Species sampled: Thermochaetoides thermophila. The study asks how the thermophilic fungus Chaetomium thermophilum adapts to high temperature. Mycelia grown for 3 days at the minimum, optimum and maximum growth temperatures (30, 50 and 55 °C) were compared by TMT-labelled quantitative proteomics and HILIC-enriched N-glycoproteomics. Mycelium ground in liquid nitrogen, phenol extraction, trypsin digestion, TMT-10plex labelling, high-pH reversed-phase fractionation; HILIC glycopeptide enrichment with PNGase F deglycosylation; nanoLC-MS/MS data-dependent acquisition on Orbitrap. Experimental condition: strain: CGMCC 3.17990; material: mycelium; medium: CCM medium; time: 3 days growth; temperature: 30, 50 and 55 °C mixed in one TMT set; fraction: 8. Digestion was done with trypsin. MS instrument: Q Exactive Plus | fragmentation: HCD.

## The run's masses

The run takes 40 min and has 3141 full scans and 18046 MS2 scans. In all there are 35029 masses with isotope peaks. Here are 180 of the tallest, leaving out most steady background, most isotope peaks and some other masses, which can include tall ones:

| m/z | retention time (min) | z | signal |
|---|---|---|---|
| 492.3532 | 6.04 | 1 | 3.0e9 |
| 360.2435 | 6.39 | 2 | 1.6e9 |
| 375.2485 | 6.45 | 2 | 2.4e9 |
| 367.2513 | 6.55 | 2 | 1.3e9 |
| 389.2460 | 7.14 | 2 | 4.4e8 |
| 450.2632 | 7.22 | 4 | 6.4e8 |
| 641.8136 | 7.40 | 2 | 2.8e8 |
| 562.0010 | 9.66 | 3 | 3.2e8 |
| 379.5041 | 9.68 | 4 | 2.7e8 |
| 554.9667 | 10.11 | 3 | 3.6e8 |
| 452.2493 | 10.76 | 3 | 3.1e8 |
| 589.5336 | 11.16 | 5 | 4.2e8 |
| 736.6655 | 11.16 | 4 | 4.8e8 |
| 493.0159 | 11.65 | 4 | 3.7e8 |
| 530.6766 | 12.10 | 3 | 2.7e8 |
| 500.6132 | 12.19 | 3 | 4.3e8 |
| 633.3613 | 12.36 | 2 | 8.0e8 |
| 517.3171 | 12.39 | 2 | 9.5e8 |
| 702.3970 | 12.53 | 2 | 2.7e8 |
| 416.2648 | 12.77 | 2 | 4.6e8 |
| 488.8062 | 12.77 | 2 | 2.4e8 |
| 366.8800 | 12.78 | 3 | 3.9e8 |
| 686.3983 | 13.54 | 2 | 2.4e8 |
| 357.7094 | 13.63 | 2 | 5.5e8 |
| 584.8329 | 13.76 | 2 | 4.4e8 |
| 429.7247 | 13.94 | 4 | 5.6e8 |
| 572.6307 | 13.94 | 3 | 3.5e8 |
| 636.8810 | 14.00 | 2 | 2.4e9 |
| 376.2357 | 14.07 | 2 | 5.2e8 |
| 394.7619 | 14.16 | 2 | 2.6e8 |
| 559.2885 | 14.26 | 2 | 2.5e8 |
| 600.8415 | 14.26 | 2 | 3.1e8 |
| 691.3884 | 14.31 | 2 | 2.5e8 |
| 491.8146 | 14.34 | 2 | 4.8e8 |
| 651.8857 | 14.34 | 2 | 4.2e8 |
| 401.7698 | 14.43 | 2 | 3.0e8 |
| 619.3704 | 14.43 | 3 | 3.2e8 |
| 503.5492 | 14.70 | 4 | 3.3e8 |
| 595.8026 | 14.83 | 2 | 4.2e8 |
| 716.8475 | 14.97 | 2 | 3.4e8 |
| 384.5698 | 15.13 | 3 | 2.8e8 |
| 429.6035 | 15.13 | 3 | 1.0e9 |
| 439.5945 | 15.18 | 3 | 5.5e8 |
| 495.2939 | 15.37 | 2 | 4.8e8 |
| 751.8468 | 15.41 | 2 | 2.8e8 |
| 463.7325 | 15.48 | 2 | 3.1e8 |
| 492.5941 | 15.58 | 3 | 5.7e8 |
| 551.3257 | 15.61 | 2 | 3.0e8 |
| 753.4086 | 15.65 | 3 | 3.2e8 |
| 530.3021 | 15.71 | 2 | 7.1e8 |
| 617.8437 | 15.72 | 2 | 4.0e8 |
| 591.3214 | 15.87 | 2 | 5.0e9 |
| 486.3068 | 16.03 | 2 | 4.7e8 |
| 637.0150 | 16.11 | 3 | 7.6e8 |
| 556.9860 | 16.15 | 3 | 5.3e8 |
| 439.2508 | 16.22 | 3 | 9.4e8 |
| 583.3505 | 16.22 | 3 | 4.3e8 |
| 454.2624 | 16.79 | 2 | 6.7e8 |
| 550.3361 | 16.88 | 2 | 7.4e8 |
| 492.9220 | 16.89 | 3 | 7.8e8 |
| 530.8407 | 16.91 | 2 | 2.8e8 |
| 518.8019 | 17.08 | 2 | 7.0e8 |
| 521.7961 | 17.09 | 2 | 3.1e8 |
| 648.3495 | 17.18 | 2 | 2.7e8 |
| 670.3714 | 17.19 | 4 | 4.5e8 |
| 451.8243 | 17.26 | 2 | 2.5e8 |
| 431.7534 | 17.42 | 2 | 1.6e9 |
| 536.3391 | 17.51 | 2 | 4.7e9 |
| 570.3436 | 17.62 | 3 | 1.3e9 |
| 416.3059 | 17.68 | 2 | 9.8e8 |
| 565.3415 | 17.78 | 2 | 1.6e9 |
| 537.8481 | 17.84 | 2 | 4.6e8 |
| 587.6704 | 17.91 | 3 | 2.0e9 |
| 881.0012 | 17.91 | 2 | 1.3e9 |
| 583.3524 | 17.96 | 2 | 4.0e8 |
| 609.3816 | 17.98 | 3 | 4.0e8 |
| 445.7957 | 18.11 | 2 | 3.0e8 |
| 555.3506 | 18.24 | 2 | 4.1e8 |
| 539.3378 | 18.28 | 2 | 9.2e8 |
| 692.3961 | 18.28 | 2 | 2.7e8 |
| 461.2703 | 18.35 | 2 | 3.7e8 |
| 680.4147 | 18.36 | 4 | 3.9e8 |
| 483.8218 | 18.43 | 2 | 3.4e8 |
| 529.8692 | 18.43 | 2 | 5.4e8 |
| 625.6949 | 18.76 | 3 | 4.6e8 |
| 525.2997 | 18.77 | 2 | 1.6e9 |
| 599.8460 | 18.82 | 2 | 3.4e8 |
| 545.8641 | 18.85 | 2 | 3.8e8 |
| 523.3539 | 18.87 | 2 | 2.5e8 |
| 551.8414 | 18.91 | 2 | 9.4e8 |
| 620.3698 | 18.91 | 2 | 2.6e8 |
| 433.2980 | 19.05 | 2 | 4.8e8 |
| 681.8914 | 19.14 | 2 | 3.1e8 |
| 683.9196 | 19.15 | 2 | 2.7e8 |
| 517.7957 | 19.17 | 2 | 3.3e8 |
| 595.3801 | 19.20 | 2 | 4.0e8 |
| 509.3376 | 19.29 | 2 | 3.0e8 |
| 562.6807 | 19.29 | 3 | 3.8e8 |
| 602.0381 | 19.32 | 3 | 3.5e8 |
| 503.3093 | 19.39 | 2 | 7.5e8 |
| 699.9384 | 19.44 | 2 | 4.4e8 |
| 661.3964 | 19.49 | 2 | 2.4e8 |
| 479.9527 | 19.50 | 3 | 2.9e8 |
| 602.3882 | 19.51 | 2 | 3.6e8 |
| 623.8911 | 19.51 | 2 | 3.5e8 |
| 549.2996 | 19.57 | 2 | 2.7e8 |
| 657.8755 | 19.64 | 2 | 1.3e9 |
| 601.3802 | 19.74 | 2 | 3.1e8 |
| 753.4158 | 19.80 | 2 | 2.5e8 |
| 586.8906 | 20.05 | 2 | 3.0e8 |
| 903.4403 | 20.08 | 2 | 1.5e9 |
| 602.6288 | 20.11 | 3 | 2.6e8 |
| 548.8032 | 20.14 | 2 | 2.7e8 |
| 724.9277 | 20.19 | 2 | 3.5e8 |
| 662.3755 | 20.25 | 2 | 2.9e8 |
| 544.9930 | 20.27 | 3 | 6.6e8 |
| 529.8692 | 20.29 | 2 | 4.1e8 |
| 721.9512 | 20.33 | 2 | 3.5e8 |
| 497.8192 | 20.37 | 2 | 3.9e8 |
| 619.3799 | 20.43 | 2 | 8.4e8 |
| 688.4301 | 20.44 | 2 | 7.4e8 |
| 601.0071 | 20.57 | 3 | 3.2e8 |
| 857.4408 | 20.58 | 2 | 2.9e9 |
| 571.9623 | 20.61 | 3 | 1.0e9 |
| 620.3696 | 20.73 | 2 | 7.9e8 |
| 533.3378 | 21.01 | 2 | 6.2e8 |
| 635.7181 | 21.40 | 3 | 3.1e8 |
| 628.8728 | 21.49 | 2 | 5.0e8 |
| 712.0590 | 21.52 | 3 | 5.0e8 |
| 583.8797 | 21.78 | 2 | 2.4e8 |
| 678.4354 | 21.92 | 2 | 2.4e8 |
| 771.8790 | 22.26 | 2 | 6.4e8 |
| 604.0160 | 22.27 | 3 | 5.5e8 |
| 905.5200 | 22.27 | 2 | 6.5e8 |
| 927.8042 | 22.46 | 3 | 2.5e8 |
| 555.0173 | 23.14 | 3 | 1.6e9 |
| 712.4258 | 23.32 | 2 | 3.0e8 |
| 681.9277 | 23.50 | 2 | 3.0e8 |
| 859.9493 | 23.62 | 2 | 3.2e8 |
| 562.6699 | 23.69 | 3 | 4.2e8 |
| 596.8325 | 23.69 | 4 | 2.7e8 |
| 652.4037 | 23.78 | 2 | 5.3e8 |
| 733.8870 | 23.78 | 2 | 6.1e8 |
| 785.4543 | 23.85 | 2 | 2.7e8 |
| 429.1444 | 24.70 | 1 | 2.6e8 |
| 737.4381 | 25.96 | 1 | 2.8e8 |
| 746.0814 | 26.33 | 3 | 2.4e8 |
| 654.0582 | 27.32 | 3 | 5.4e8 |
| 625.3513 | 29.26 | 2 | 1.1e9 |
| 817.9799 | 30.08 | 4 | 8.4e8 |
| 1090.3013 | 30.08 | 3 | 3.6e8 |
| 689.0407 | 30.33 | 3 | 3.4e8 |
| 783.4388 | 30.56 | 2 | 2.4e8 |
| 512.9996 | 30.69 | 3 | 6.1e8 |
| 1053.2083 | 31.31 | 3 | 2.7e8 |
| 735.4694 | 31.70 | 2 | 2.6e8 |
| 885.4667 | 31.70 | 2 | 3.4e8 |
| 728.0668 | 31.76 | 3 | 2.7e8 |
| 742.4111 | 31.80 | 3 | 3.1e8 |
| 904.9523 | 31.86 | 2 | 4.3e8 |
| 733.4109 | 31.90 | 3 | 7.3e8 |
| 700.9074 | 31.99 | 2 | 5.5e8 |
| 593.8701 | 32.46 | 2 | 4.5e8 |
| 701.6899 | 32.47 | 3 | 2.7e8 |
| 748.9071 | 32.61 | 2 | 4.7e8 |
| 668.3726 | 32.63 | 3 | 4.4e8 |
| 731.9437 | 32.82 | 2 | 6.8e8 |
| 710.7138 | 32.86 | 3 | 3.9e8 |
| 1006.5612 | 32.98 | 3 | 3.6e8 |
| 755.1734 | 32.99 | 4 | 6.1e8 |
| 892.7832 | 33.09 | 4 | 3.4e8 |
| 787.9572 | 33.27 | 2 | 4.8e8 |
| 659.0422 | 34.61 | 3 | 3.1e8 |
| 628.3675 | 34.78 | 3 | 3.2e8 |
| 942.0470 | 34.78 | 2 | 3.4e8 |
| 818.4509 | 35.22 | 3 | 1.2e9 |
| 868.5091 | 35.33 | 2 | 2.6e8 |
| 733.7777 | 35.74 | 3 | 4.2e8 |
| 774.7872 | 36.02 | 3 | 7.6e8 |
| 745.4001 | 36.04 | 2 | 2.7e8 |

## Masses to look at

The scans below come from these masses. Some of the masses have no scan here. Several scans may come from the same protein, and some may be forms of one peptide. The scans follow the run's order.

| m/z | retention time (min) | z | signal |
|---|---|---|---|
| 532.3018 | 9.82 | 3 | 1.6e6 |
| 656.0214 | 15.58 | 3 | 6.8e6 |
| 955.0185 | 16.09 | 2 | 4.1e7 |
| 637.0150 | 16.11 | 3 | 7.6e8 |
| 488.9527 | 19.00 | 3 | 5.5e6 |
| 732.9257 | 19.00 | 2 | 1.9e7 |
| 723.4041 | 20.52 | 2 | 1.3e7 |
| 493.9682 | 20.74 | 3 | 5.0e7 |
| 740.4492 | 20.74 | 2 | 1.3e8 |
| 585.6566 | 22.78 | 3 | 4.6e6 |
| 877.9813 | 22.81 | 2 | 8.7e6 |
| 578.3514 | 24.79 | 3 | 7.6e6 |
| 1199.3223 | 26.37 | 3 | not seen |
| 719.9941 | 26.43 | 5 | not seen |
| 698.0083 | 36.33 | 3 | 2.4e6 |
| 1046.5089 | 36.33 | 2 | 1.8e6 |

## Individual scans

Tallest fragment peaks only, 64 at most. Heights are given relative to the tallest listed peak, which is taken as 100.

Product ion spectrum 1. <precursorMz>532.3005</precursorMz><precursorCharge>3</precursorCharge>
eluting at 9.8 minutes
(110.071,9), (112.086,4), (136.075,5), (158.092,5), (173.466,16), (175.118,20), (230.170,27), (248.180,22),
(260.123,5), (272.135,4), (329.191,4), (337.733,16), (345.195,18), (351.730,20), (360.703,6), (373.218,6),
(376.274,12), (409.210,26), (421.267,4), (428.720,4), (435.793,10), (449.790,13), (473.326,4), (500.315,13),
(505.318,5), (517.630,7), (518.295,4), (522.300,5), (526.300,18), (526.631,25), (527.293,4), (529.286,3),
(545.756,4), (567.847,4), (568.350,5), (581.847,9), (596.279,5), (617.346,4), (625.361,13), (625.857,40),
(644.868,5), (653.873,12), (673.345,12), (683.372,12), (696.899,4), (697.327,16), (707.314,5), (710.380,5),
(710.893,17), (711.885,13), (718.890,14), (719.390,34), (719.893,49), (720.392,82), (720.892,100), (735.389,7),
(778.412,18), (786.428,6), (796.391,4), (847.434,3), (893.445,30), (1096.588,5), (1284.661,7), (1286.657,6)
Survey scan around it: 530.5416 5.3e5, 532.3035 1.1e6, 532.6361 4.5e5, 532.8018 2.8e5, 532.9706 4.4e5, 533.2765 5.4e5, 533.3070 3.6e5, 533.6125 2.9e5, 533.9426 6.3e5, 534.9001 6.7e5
First choice: [+229.1629]-DK[+229.1629]PVTYSGNR, probability 99%
From: Protein disulfide-isomerase (CTHT_0067360, G0SGS2, Chaetomium thermophilum)
Interpreted peaks: {"112.086": "imm. R-NH3", "136.075": "imm. Y", "158.092": "y1-NH3", "175.118": "y1", "230.170": "whole tag", "272.135": "y2-NH3", "345.195": "b1", "351.730": "b2^2", "449.790": "b4^2", "500.315": "b5^2", "526.300": "p-H2O^3", "526.631": "p-NH3^3", "581.847": "b6^2", "596.279": "y5", "617.346": "y9-NH3^2", "625.361": "b7^2", "625.857": "y9^2", "644.868": "b8-H2O^2", "653.873": "b8^2", "697.327": "y6", "710.893": "b9^2", "796.391": "y7", "893.445": "y8"}

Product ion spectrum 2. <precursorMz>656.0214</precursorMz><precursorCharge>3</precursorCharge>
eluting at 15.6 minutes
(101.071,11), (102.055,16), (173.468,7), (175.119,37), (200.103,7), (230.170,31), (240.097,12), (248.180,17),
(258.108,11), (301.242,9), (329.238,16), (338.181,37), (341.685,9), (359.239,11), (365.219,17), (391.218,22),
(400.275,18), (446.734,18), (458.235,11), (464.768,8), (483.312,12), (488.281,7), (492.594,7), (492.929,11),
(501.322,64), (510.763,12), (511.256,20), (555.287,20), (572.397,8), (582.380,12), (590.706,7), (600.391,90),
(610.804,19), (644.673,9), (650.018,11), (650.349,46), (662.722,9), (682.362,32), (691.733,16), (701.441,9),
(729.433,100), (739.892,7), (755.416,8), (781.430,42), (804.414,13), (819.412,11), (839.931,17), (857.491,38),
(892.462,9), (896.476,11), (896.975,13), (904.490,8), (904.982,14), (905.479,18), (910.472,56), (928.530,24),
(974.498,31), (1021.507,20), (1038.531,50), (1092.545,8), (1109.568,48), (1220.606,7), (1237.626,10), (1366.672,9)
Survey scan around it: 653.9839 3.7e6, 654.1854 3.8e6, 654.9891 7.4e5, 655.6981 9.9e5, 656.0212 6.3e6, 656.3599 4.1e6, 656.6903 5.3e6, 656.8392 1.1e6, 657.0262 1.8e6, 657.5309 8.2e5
First choice: [+229.1629]-VATVEQAQEVH[+57.0215]EAIR, probability 90%
From: Triosephosphate isomerase (CTHT_0025650, G0S613, Chaetomium thermophilum)
Interpreted peaks: {"101.071": "imm. Q", "102.055": "imm. E", "175.119": "y1", "200.103": "QA internal", "230.170": "whole tag", "240.097": "EQ-H2O internal", "258.108": "EQ internal", "301.242": "a1", "329.238": "b1", "341.685": "y5^2", "359.239": "y3", "391.218": "y6^2", "400.275": "b2", "446.734": "y7-H2O^2", "483.312": "b3-H2O", "488.281": "y4", "501.322": "b3", "510.763": "y8-H2O^2", "511.256": "y8-NH3^2", "555.287": "y9^2", "572.397": "a4", "582.380": "b4-H2O", "600.391": "b4", "610.804": "y10-NH3^2", "650.018": "p-H2O^3", "650.349": "p-NH3^3", "682.362": "y5", "701.441": "a5", "729.433": "b5", "739.892": "b11^2", "781.430": "y6", "804.414": "b12^2", "819.412": "y14^2", "839.931": "b13^2", "857.491": "b6", "892.462": "y7-H2O", "896.476": "b14^2", "896.975": "b14^2 M+1", "910.472": "y7", "928.530": "b7", "1021.507": "y8-NH3", "1038.531": "y8", "1092.545": "y9-NH3", "1109.568": "y9", "1220.606": "y10-NH3", "1237.626": "y10", "1366.672": "y11"}

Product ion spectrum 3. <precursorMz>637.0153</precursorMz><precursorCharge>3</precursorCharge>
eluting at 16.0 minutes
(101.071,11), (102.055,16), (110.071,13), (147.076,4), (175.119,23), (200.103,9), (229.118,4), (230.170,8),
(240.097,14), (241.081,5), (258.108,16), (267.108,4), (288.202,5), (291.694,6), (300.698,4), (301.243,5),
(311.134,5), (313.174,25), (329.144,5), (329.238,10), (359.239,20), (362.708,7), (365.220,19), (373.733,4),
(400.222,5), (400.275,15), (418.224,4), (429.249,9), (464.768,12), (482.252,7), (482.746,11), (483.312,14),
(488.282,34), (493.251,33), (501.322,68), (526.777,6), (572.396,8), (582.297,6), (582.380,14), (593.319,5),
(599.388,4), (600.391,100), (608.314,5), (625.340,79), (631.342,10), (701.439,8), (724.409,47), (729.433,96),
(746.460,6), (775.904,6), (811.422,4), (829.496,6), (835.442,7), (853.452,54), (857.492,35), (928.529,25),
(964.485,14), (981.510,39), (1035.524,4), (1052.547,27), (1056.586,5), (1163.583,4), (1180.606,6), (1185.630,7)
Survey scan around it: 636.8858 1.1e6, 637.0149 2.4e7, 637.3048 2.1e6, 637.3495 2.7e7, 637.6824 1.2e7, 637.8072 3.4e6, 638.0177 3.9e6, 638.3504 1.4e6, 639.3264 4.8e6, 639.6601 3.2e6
Compared with scan 2, the neutral mass is about 57.02 Da lighter. Recurring here: that scan's b3, b4, b5, b6, b7, y1, y3 and y4. Moved by the same mass, divided by the ion's charge: that scan's b12^2 to 775.904, b13^2 to 811.422, y5 to 625.340, y5^2 to 313.174, y6 to 724.409.
First choice: [+229.1629]-VATVEQAQEVHEAIR, probability 99%
From: Triosephosphate isomerase (CTHT_0025650, G0S613, Chaetomium thermophilum)
Interpreted peaks: {"101.071": "imm. Q", "102.055": "imm. E", "110.071": "imm. H", "175.119": "y1", "200.103": "QA internal", "229.118": "VE internal", "230.170": "whole tag", "240.097": "EQ-H2O internal", "258.108": "EQ internal", "267.108": "HE internal", "288.202": "y2", "301.243": "a1", "311.134": "EQA-H2O internal", "313.174": "y5^2", "329.144": "EQA internal", "329.238": "b1", "359.239": "y3", "362.708": "y6^2", "400.275": "b2", "418.224": "y7-H2O^2", "482.252": "y8-H2O^2", "482.746": "y8-NH3^2", "483.312": "b3-H2O", "488.282": "y4", "501.322": "b3", "526.777": "y9^2", "572.396": "a4", "582.297": "y10-NH3^2", "582.380": "b4-H2O", "600.391": "b4", "608.314": "y5-NH3", "625.340": "y5", "631.342": "p-NH3^3", "701.439": "a5", "724.409": "y6", "729.433": "b5", "775.904": "b12^2", "811.422": "b13^2", "829.496": "a6", "835.442": "y7-H2O", "853.452": "y7", "857.492": "b6", "928.529": "b7", "964.485": "y8-NH3", "981.510": "y8", "1035.524": "y9-NH3", "1052.547": "y9", "1056.586": "b8", "1163.583": "y10-NH3", "1180.606": "y10", "1185.630": "b9"}

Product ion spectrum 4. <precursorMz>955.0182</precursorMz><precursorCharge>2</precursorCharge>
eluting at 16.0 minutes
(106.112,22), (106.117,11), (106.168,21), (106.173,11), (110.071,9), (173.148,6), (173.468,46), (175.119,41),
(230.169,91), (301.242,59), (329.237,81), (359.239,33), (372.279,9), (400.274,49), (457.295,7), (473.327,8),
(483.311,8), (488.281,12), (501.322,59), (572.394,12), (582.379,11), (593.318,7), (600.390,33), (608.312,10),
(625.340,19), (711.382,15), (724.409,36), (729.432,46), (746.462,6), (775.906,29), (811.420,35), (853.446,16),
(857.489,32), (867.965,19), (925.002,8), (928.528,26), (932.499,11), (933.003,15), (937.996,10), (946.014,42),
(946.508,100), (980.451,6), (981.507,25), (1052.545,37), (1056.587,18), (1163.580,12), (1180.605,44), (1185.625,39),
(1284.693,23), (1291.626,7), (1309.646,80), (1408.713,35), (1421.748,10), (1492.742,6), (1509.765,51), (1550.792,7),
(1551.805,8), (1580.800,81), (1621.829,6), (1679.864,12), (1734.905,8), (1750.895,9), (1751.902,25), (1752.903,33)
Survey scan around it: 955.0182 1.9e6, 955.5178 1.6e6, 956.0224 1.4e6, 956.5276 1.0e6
Same neutral mass as scan 3, in a different charge state and at about the same time. Shared peaks include scan 3's y3, y4, y5, y6, y7, y8, y9 and y10.
First choice: [+229.1629]-VATVEQAQEVHEAIR, probability 99%
From: Triosephosphate isomerase (CTHT_0025650, G0S613, Chaetomium thermophilum)
Interpreted peaks: {"110.071": "imm. H", "175.119": "y1", "230.169": "whole tag", "301.242": "a1", "329.237": "b1", "359.239": "y3", "372.279": "a2", "400.274": "b2", "473.327": "a3", "483.311": "b3-H2O", "488.281": "y4", "501.322": "b3", "572.394": "a4", "582.379": "b4-H2O", "600.390": "b4", "608.312": "y5-NH3", "625.340": "y5", "711.382": "b11^2", "724.409": "y6", "729.432": "b5", "775.906": "b12^2", "811.420": "b13^2", "853.446": "y7", "857.489": "b6", "867.965": "b14^2", "928.528": "b7", "946.014": "p-H2O^2", "946.508": "p-NH3^2", "981.507": "y8", "1052.545": "y9", "1056.587": "b8", "1163.580": "y10-NH3", "1180.605": "y10", "1185.625": "b9", "1284.693": "b10", "1291.626": "y11-H2O", "1309.646": "y11", "1408.713": "y12", "1421.748": "b11", "1492.742": "y13-NH3", "1509.765": "y13", "1550.792": "b12", "1551.805": "b12 M+1", "1580.800": "y14", "1621.829": "b13", "1734.905": "b14"}

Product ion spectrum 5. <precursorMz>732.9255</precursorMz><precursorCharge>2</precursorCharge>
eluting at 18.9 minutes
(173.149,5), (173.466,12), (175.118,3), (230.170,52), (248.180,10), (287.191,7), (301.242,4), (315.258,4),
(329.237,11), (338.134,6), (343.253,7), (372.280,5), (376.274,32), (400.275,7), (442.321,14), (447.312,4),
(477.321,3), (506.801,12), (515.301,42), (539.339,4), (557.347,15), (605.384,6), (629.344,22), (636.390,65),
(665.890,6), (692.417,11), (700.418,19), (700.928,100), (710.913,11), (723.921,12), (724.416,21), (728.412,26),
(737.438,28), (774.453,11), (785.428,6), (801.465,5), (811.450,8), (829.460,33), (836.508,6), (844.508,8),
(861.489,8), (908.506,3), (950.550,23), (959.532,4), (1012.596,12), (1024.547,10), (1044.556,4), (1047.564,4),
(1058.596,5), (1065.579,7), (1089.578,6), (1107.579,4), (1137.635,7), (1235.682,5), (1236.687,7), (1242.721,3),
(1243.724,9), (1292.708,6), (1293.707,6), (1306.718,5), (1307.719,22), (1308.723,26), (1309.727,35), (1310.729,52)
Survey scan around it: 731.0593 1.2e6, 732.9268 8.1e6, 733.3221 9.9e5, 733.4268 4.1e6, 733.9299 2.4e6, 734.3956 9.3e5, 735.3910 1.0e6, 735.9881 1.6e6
First choice: [+229.1629]-GLDNVTPYK[+229.1629], probability 99%
From: Protein disulfide-isomerase (CTHT_0067360, G0SGS2, Chaetomium thermophilum)
Interpreted peaks: {"230.170": "whole tag", "287.191": "b1", "372.280": "a2", "376.274": "y1", "400.275": "b2", "515.301": "b3", "539.339": "y2", "629.344": "b4", "636.390": "y3", "700.418": "a5", "723.921": "p-H2O^2", "724.416": "p-NH3^2", "728.412": "b5", "737.438": "y4", "801.465": "a6", "811.450": "b6-H2O", "829.460": "b6", "836.508": "y5", "908.506": "b7-H2O", "950.550": "y6", "1047.564": "y7-H2O", "1065.579": "y7", "1089.578": "b8"}
Apparently also in the isolation window: [+229.1629]-VIYSPTEAK[+229.1629]/2 at m/z 733.43, with b2 442.321, y2 447.312, b3 605.384, b4 692.417, y5 774.453, y6 861.489, y7 1024.547, y8 1137.635

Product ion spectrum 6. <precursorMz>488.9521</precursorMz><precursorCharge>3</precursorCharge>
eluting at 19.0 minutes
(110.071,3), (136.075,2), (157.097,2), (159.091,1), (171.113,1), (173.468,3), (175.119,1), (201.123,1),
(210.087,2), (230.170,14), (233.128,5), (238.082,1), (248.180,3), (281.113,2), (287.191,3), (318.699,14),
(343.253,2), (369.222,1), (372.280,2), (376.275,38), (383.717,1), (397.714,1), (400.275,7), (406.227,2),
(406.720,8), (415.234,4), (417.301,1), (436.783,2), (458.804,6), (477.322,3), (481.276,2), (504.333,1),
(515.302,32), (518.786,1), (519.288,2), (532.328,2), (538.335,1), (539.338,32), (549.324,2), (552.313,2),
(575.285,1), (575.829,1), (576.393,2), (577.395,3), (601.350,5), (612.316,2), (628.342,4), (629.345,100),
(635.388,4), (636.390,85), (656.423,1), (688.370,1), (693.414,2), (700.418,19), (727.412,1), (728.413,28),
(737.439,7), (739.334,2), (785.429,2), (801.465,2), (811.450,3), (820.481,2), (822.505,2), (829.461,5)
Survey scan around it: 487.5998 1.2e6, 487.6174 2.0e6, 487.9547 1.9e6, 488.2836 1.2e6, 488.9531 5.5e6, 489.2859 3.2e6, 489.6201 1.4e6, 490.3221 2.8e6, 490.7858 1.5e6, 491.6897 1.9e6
The same neutral mass as scan 5, at another charge and at about the same time. The peaks in common include that scan's b3, b4, b5, b6, y1, y2, y3 and y4.
First choice: [+229.1629]-GLDNVTPYK[+229.1629], probability 99%
From: Protein disulfide-isomerase (CTHT_0067360, G0SGS2, Chaetomium thermophilum)
Interpreted peaks: {"136.075": "imm. Y", "201.123": "VT internal", "230.170": "whole tag", "287.191": "b1", "318.699": "y3^2", "369.222": "y4^2", "372.280": "a2", "376.275": "y1", "400.275": "b2", "515.302": "b3", "539.338": "y2", "601.350": "a4", "612.316": "b4-NH3", "629.345": "b4", "636.390": "y3", "700.418": "a5", "728.413": "b5", "737.439": "y4", "801.465": "a6", "811.450": "b6-H2O", "829.461": "b6"}

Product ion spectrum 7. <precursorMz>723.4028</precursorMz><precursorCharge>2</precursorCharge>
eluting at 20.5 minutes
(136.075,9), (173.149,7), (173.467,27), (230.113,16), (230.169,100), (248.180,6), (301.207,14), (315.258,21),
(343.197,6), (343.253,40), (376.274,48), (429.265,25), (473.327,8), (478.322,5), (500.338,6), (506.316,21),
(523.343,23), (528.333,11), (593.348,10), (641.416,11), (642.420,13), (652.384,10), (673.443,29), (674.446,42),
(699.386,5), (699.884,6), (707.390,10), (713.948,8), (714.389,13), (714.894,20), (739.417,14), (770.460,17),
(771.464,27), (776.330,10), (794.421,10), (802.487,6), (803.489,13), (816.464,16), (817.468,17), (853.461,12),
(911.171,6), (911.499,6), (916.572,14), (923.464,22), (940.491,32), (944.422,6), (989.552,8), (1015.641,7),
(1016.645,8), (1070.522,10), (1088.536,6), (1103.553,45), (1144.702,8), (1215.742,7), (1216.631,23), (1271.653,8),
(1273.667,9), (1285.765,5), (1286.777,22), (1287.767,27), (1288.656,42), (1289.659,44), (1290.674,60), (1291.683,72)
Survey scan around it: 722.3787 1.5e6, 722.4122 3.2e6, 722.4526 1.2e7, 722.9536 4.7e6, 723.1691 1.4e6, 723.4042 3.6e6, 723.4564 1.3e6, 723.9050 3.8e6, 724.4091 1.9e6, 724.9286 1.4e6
First choice: [+229.1629]-LYSNSEFK[+229.1629], probability 99%
From: Protein disulfide-isomerase (CTHT_0067360, G0SGS2, Chaetomium thermophilum)
Interpreted peaks: {"136.075": "imm. Y", "230.169": "whole tag", "315.258": "a1", "343.253": "b1", "376.274": "y1", "478.322": "a2", "506.316": "b2", "523.343": "y2", "593.348": "b3", "652.384": "y3", "707.390": "b4", "714.894": "p-NH3^2", "739.417": "y4", "794.421": "b5", "853.461": "y5", "923.464": "b6", "940.491": "y6", "1070.522": "b7", "1103.553": "y7"}
Apparently also in the isolation window: [+229.1629]-AQVLEPSLK[+229.1629]/2 at m/z 721.95, with b2 429.265, b3 528.333, b4 641.416, y4 673.443, b5 770.460, y5 802.487

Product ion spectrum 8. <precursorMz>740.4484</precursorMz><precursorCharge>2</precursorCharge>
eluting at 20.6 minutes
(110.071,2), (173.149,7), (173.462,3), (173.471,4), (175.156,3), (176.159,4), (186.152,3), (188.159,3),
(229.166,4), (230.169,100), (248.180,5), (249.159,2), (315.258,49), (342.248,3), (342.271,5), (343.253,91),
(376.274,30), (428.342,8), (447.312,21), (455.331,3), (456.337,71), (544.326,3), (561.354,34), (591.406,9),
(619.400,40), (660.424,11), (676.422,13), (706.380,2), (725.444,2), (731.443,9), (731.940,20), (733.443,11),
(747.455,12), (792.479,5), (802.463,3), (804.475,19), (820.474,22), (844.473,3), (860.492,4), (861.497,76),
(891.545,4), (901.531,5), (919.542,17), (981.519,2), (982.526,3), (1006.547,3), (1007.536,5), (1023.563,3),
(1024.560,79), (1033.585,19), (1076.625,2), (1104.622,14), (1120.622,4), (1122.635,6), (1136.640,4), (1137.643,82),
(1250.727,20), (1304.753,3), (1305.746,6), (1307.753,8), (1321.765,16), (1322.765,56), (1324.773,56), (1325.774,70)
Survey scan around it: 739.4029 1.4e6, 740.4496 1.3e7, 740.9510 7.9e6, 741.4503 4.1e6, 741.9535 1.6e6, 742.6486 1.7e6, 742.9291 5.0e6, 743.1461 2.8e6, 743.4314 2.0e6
First choice: [+229.1629]-ILYGGSVNAK[+229.1629], probability 99%
From: Triosephosphate isomerase (CTHT_0025650, G0S613, Chaetomium thermophilum)
Interpreted peaks: {"230.169": "whole tag", "315.258": "a1", "343.253": "b1", "376.274": "y1", "428.342": "a2", "447.312": "y2", "456.337": "b2", "544.326": "y3-NH3", "561.354": "y3", "591.406": "a3", "619.400": "b3", "660.424": "y4", "676.422": "b4", "731.443": "p-H2O^2", "731.940": "p-NH3^2", "733.443": "b5", "747.455": "y5", "792.479": "a6", "802.463": "b6-H2O", "804.475": "y6", "820.474": "b6", "844.473": "y7-NH3", "861.497": "y7", "891.545": "a7", "901.531": "b7-H2O", "919.542": "b7", "1006.547": "y8-H2O", "1007.536": "y8-NH3", "1024.560": "y8", "1033.585": "b8", "1076.625": "a9", "1104.622": "b9", "1120.622": "y9-NH3", "1137.643": "y9"}

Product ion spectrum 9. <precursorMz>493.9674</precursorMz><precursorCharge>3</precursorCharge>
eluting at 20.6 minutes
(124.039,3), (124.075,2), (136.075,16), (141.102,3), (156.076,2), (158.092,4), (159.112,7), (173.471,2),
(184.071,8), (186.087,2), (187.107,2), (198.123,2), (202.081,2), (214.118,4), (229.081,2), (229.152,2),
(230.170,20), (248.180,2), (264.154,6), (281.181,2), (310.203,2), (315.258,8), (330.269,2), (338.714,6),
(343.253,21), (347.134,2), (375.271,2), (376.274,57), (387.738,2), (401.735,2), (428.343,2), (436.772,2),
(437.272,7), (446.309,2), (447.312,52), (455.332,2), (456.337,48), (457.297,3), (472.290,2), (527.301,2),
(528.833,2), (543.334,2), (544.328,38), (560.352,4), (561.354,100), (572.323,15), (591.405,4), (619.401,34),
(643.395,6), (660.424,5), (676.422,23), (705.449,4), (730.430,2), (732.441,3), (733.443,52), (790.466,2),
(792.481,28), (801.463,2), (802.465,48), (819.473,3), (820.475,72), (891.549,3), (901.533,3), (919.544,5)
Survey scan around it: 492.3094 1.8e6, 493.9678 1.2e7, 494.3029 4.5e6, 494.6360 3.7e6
The same neutral mass as scan 8, in a different charge state and at about the same time. Recurring here: scan 8's b4, b5, b6, b7, y1, y2, y3 and y4.
First choice: [+229.1629]-ILYGGSVNAK[+229.1629], probability 99%
From: Triosephosphate isomerase (CTHT_0025650, G0S613, Chaetomium thermophilum)
Interpreted peaks: {"136.075": "imm. Y", "158.092": "NA-CO internal", "159.112": "SV-CO internal", "184.071": "GGS-H2O internal", "186.087": "NA internal", "187.107": "SV internal", "202.081": "GGS internal", "214.118": "VN internal", "230.170": "whole tag", "281.181": "y3^2", "315.258": "a1", "343.253": "b1", "376.274": "y1", "428.343": "a2", "447.312": "y2", "456.337": "b2", "544.328": "y3-NH3", "561.354": "y3", "591.405": "a3", "619.401": "b3", "643.395": "y4-NH3", "660.424": "y4", "676.422": "b4", "705.449": "a5", "730.430": "y5-NH3", "733.443": "b5", "792.481": "a6", "802.465": "b6-H2O", "820.475": "b6", "891.549": "a7", "901.533": "b7-H2O", "919.544": "b7"}

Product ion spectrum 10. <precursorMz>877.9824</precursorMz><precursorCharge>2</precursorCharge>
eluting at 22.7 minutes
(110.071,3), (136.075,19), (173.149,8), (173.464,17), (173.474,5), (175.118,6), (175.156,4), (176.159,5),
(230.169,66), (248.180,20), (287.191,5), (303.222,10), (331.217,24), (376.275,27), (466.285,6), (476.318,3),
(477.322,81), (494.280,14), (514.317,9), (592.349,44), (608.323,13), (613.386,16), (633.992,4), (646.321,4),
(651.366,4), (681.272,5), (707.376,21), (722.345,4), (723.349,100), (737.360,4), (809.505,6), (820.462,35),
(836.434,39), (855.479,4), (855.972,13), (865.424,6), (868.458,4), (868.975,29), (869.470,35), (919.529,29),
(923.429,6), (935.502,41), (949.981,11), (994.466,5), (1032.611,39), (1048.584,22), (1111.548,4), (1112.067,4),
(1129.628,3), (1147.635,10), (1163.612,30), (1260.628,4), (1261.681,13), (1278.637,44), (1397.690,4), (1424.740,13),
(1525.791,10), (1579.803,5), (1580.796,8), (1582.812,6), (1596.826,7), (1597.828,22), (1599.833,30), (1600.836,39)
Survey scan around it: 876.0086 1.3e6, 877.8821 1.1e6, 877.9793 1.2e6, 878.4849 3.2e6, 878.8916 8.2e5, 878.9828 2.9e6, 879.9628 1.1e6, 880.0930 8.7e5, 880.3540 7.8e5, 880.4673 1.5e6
First choice: [+229.1629]-TYNDIVLDDTK[+229.1629], probability 99%
From: Protein disulfide-isomerase (CTHT_0067360, G0SGS2, Chaetomium thermophilum)
Interpreted peaks: {"136.075": "imm. Y", "230.169": "whole tag", "303.222": "a1", "331.217": "b1", "376.275": "y1", "466.285": "a2", "477.322": "y2", "494.280": "b2", "592.349": "y3", "608.323": "b3", "707.376": "y4", "723.349": "b4", "820.462": "y5", "836.434": "b5", "868.975": "p-H2O^2", "869.470": "p-NH3^2", "919.529": "y6", "935.502": "b6", "1032.611": "y7", "1048.584": "b7", "1129.628": "y8-H2O", "1147.635": "y8", "1163.612": "b8", "1260.628": "b9-H2O", "1261.681": "y9", "1278.637": "b9", "1424.740": "y10"}

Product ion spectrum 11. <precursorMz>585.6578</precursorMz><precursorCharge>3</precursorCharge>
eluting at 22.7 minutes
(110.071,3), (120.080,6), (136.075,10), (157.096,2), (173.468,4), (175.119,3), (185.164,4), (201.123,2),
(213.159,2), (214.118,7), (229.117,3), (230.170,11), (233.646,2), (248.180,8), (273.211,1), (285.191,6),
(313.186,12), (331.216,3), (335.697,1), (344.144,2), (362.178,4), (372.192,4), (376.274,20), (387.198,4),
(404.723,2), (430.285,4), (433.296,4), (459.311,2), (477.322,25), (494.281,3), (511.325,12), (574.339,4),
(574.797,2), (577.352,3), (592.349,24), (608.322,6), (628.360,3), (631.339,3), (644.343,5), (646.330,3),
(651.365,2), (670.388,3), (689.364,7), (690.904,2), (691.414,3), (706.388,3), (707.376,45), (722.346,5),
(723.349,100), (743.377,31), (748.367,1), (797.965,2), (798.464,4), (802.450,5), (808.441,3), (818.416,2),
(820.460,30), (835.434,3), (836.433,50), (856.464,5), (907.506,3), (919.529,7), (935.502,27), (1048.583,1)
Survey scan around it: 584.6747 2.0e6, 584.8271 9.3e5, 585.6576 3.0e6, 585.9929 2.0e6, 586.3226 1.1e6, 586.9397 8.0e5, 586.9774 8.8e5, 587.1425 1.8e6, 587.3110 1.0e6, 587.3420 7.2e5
The same neutral mass as scan 10, at another charge and at about the same time. The peaks in common include scan 10's b6, b7, y1, y2, y3, y4, y5 and y6.
First choice: [+229.1629]-TYNDIVLDDTK[+229.1629], probability 99%
From: Protein disulfide-isomerase (CTHT_0067360, G0SGS2, Chaetomium thermophilum)
Interpreted peaks: {"136.075": "imm. Y", "185.164": "IV-CO internal", "201.123": "DI-CO internal", "213.159": "IV internal", "229.117": "DI internal", "230.170": "whole tag", "331.216": "b1", "344.144": "LDD internal", "376.274": "y1", "459.311": "y2-H2O", "477.322": "y2", "494.281": "b2", "574.339": "y3-H2O", "592.349": "y3", "608.322": "b3", "631.339": "y9^2", "689.364": "y4-H2O", "707.376": "y4", "723.349": "b4", "802.450": "y5-H2O", "808.441": "a5", "818.416": "b5-H2O", "820.460": "y5", "836.433": "b5", "907.506": "a6", "919.529": "y6", "935.502": "b6", "1048.583": "b7"}

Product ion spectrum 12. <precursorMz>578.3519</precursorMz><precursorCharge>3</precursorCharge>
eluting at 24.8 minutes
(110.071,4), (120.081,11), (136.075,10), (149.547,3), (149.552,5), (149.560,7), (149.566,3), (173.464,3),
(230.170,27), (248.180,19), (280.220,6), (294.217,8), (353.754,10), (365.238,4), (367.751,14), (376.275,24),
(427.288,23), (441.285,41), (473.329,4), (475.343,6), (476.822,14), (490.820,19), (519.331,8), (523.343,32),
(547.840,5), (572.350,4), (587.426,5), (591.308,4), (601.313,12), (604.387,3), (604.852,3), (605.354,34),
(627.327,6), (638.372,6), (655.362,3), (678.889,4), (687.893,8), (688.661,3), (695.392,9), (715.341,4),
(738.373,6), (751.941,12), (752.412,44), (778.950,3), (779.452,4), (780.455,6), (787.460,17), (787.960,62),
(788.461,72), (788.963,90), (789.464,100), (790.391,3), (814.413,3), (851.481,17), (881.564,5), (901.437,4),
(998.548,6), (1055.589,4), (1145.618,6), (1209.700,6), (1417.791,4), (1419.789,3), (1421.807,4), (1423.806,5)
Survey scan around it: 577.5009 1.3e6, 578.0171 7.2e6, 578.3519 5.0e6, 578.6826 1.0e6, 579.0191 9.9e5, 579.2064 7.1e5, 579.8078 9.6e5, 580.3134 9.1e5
First choice: [+229.1629]-K[+229.1629]FFVGGN[+0.9840]FK[+229.1629] picked at isotope +1, probability 90%
From: Triosephosphate isomerase (CTHT_0025650, G0S613, Chaetomium thermophilum)
Interpreted peaks: {"120.081": "imm. F", "230.170": "whole tag", "294.217": "b1^2", "367.751": "b2^2", "376.275": "y1", "441.285": "b3^2", "490.820": "b4^2", "519.331": "b5^2", "523.343": "y2", "547.840": "b6^2", "587.426": "b1", "605.354": "b7^2", "638.372": "y3", "678.889": "b8^2", "695.392": "y4", "752.412": "y5", "851.481": "y6", "881.564": "b3", "998.548": "y7", "1145.618": "y8", "1209.700": "b7"}

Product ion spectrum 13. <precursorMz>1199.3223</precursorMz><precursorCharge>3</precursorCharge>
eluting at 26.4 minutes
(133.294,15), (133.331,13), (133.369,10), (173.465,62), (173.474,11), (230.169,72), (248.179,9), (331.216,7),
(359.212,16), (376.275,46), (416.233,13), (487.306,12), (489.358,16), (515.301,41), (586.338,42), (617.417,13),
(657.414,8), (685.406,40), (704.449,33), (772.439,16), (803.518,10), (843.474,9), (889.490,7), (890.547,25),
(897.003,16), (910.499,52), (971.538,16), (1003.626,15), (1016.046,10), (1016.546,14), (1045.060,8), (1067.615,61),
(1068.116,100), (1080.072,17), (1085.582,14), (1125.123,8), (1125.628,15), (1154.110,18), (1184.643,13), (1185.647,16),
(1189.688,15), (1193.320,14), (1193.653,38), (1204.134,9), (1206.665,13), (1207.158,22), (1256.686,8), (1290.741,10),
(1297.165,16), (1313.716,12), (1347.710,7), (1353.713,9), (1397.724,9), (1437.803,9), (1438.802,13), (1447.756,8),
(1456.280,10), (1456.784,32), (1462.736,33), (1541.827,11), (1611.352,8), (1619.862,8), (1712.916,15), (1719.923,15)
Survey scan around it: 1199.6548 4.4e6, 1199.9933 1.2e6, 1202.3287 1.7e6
First choice: [+229.1629]-EGVAVSAQNVYDK[+229.1629]PNGAFTGEISVSQLK[+229.1629], probability 99%
From: Triosephosphate isomerase (CTHT_0025650, G0S613, Chaetomium thermophilum)
Interpreted peaks: {"230.169": "whole tag", "331.216": "a1", "359.212": "b1", "376.275": "y1", "416.233": "b2", "487.306": "a3", "489.358": "y2", "515.301": "b3", "586.338": "b4", "617.417": "y3", "657.414": "a5", "685.406": "b5", "704.449": "y4", "772.439": "b6", "803.518": "y5", "843.474": "b7", "890.547": "y6", "910.499": "b13^2", "971.538": "b8", "1003.626": "y7", "1016.046": "b15^2", "1016.546": "b15^2 M+1", "1067.615": "y16^2", "1068.116": "y16^2 M+1", "1080.072": "b17^2", "1085.582": "b9", "1125.123": "y17^2", "1125.628": "y17^2 M+1", "1184.643": "b10", "1185.647": "b10 M+1", "1189.688": "y9", "1193.320": "p-H2O^3", "1193.653": "p-NH3^3", "1204.134": "b19^2", "1206.665": "y18^2", "1207.158": "y18^2 M+1", "1290.741": "y10", "1297.165": "b21^2", "1347.710": "b11", "1353.713": "b22^2", "1437.803": "y11", "1438.802": "y11 M+1", "1447.756": "y23-NH3^2", "1456.280": "y23^2", "1456.784": "y23^2 M+1", "1462.736": "b12"}

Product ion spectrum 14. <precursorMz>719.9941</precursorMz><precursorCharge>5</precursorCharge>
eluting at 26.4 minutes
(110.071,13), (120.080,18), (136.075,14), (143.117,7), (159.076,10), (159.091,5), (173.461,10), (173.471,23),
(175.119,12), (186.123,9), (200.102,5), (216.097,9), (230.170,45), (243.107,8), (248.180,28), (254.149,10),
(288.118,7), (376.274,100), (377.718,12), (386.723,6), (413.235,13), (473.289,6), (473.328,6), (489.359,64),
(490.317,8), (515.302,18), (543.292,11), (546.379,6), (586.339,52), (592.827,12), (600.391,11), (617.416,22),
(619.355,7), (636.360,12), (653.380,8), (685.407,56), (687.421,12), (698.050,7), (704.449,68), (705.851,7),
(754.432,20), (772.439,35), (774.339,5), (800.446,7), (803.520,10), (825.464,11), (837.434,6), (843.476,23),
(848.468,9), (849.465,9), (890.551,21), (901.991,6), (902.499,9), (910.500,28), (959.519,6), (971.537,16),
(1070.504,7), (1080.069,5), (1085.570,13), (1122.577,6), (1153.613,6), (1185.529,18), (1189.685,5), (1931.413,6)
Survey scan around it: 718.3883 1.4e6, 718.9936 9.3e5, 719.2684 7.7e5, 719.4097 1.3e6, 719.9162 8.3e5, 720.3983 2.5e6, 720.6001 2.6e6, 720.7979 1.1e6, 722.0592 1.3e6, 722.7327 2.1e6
Same neutral mass as scan 13, at another charge and at about the same time. The peaks in common include scan 13's b17^2, y1, y2, y3, y4, y5, y6 and y9.
First choice: [+229.1629]-EGVAVSAQNVYDK[+229.1629]PNGAFTGEISVSQLK[+229.1629], probability 99%
From: Triosephosphate isomerase (CTHT_0025650, G0S613, Chaetomium thermophilum)
Interpreted peaks: {"120.080": "imm. F", "136.075": "imm. Y", "159.076": "SA internal", "200.102": "AQ internal", "216.097": "SQ internal", "230.170": "whole tag", "243.107": "QN internal", "288.118": "TGE internal", "376.274": "y1", "473.289": "DK[+229.1629] internal", "489.359": "y2", "515.302": "b3", "586.339": "b4", "600.391": "y3-NH3", "617.416": "y3", "685.407": "b5", "687.421": "y4-NH3", "704.449": "y4", "754.432": "b6-H2O", "772.439": "b6", "803.520": "y5", "825.464": "b7-H2O", "843.476": "b7", "890.551": "y6", "901.991": "b13-NH3^2", "902.499": "b13-NH3^2 M+1", "910.500": "b13^2", "971.537": "b8", "1080.069": "b17^2", "1085.570": "b9", "1153.613": "b18^2", "1189.685": "y9"}

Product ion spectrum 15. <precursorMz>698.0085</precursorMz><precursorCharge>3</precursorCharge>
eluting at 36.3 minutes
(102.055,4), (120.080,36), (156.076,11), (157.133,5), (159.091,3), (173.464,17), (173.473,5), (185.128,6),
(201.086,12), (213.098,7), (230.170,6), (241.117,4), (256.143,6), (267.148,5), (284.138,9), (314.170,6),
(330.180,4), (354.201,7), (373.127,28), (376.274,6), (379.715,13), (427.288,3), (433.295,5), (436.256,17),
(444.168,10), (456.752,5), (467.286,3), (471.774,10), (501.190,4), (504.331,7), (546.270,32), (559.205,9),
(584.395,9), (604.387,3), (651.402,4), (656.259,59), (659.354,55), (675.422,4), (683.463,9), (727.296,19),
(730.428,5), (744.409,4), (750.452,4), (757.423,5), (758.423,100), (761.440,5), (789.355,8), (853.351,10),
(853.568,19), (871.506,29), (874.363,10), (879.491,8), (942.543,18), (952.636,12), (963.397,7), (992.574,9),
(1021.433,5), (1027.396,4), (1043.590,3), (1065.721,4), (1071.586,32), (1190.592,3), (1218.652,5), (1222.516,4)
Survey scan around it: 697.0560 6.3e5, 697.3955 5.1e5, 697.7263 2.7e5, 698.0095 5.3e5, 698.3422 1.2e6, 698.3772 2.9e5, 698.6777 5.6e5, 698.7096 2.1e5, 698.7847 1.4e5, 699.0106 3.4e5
First choice: [+229.1629]-SNDLVLAEFFAPWC[+57.0215]GH, probability 99%
From: Protein disulfide-isomerase (CTHT_0067360, G0SGS2, Chaetomium thermophilum)
Interpreted peaks: {"102.055": "imm. E", "120.080": "imm. F", "156.076": "y1", "157.133": "LA-CO internal", "159.091": "imm. W", "185.128": "LA internal", "201.086": "AE internal", "213.098": "y2", "230.170": "whole tag", "256.143": "PW-CO internal", "284.138": "PW internal", "314.170": "LAE internal", "373.127": "y3", "444.168": "PWC[+57.0215] internal", "501.190": "PWC[+57.0215]G internal", "546.270": "b3", "559.205": "y4", "656.259": "y5", "659.354": "b4", "727.296": "y6", "730.428": "a5", "758.423": "b5", "871.506": "b6", "874.363": "y7", "942.543": "b7", "1021.433": "y8", "1043.590": "a8", "1071.586": "b8", "1218.652": "b9"}

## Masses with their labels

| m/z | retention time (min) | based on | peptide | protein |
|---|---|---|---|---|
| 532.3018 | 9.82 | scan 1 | [+229.1629]-DK[+229.1629]PVTYSGNR | Protein disulfide-isomerase (G0SGS2) |
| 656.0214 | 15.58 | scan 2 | [+229.1629]-VATVEQAQEVH[+57.0215]EAIR | Triosephosphate isomerase (G0S613) |
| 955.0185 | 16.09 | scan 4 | [+229.1629]-VATVEQAQEVHEAIR | Triosephosphate isomerase (G0S613) |
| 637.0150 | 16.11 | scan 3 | [+229.1629]-VATVEQAQEVHEAIR | Triosephosphate isomerase (G0S613) |
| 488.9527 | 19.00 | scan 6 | [+229.1629]-GLDNVTPYK[+229.1629] | Protein disulfide-isomerase (G0SGS2) |
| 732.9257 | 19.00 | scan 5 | [+229.1629]-GLDNVTPYK[+229.1629] | Protein disulfide-isomerase (G0SGS2) |
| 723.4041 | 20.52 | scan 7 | [+229.1629]-LYSNSEFK[+229.1629] | Protein disulfide-isomerase (G0SGS2) |
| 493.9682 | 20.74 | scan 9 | [+229.1629]-ILYGGSVNAK[+229.1629] | Triosephosphate isomerase (G0S613) |
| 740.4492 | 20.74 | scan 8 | [+229.1629]-ILYGGSVNAK[+229.1629] | Triosephosphate isomerase (G0S613) |
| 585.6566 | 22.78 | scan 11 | [+229.1629]-TYNDIVLDDTK[+229.1629] | Protein disulfide-isomerase (G0SGS2) |
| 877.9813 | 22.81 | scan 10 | [+229.1629]-TYNDIVLDDTK[+229.1629] | Protein disulfide-isomerase (G0SGS2) |
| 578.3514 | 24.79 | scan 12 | [+229.1629]-K[+229.1629]FFVGGN[+0.9840]FK[+229.1629] picked at isotope +1 | Triosephosphate isomerase (G0S613) |
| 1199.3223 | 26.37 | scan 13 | [+229.1629]-EGVAVSAQNVYDK[+229.1629]PNGAFTGEISVSQLK[+229.1629] | Triosephosphate isomerase (G0S613) |
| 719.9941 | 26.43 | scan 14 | [+229.1629]-EGVAVSAQNVYDK[+229.1629]PNGAFTGEISVSQLK[+229.1629] | Triosephosphate isomerase (G0S613) |
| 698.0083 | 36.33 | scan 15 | [+229.1629]-SNDLVLAEFFAPWC[+57.0215]GH | Protein disulfide-isomerase (G0SGS2) |
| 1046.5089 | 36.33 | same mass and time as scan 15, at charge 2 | [+229.1629]-SNDLVLAEFFAPWC[+57.0215]GH | Protein disulfide-isomerase (G0SGS2) |

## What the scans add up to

- Scans 1, 5, 6, 7, 10, 11 and 15: 5 peptides of Protein disulfide-isomerase (CTHT_0067360, G0SGS2, Chaetomium thermophilum). These scans cover residues 37-52, 102-110, 364-374, 401-408 and 442-451 of its 519 residues.
- Scans 2, 3, 4, 8, 9, 12, 13 and 14: 4 peptides of Triosephosphate isomerase (CTHT_0025650, G0S613, Chaetomium thermophilum). These scans cover residues 4-12, 57-84, 177-191 and 208-217 of its 250 residues.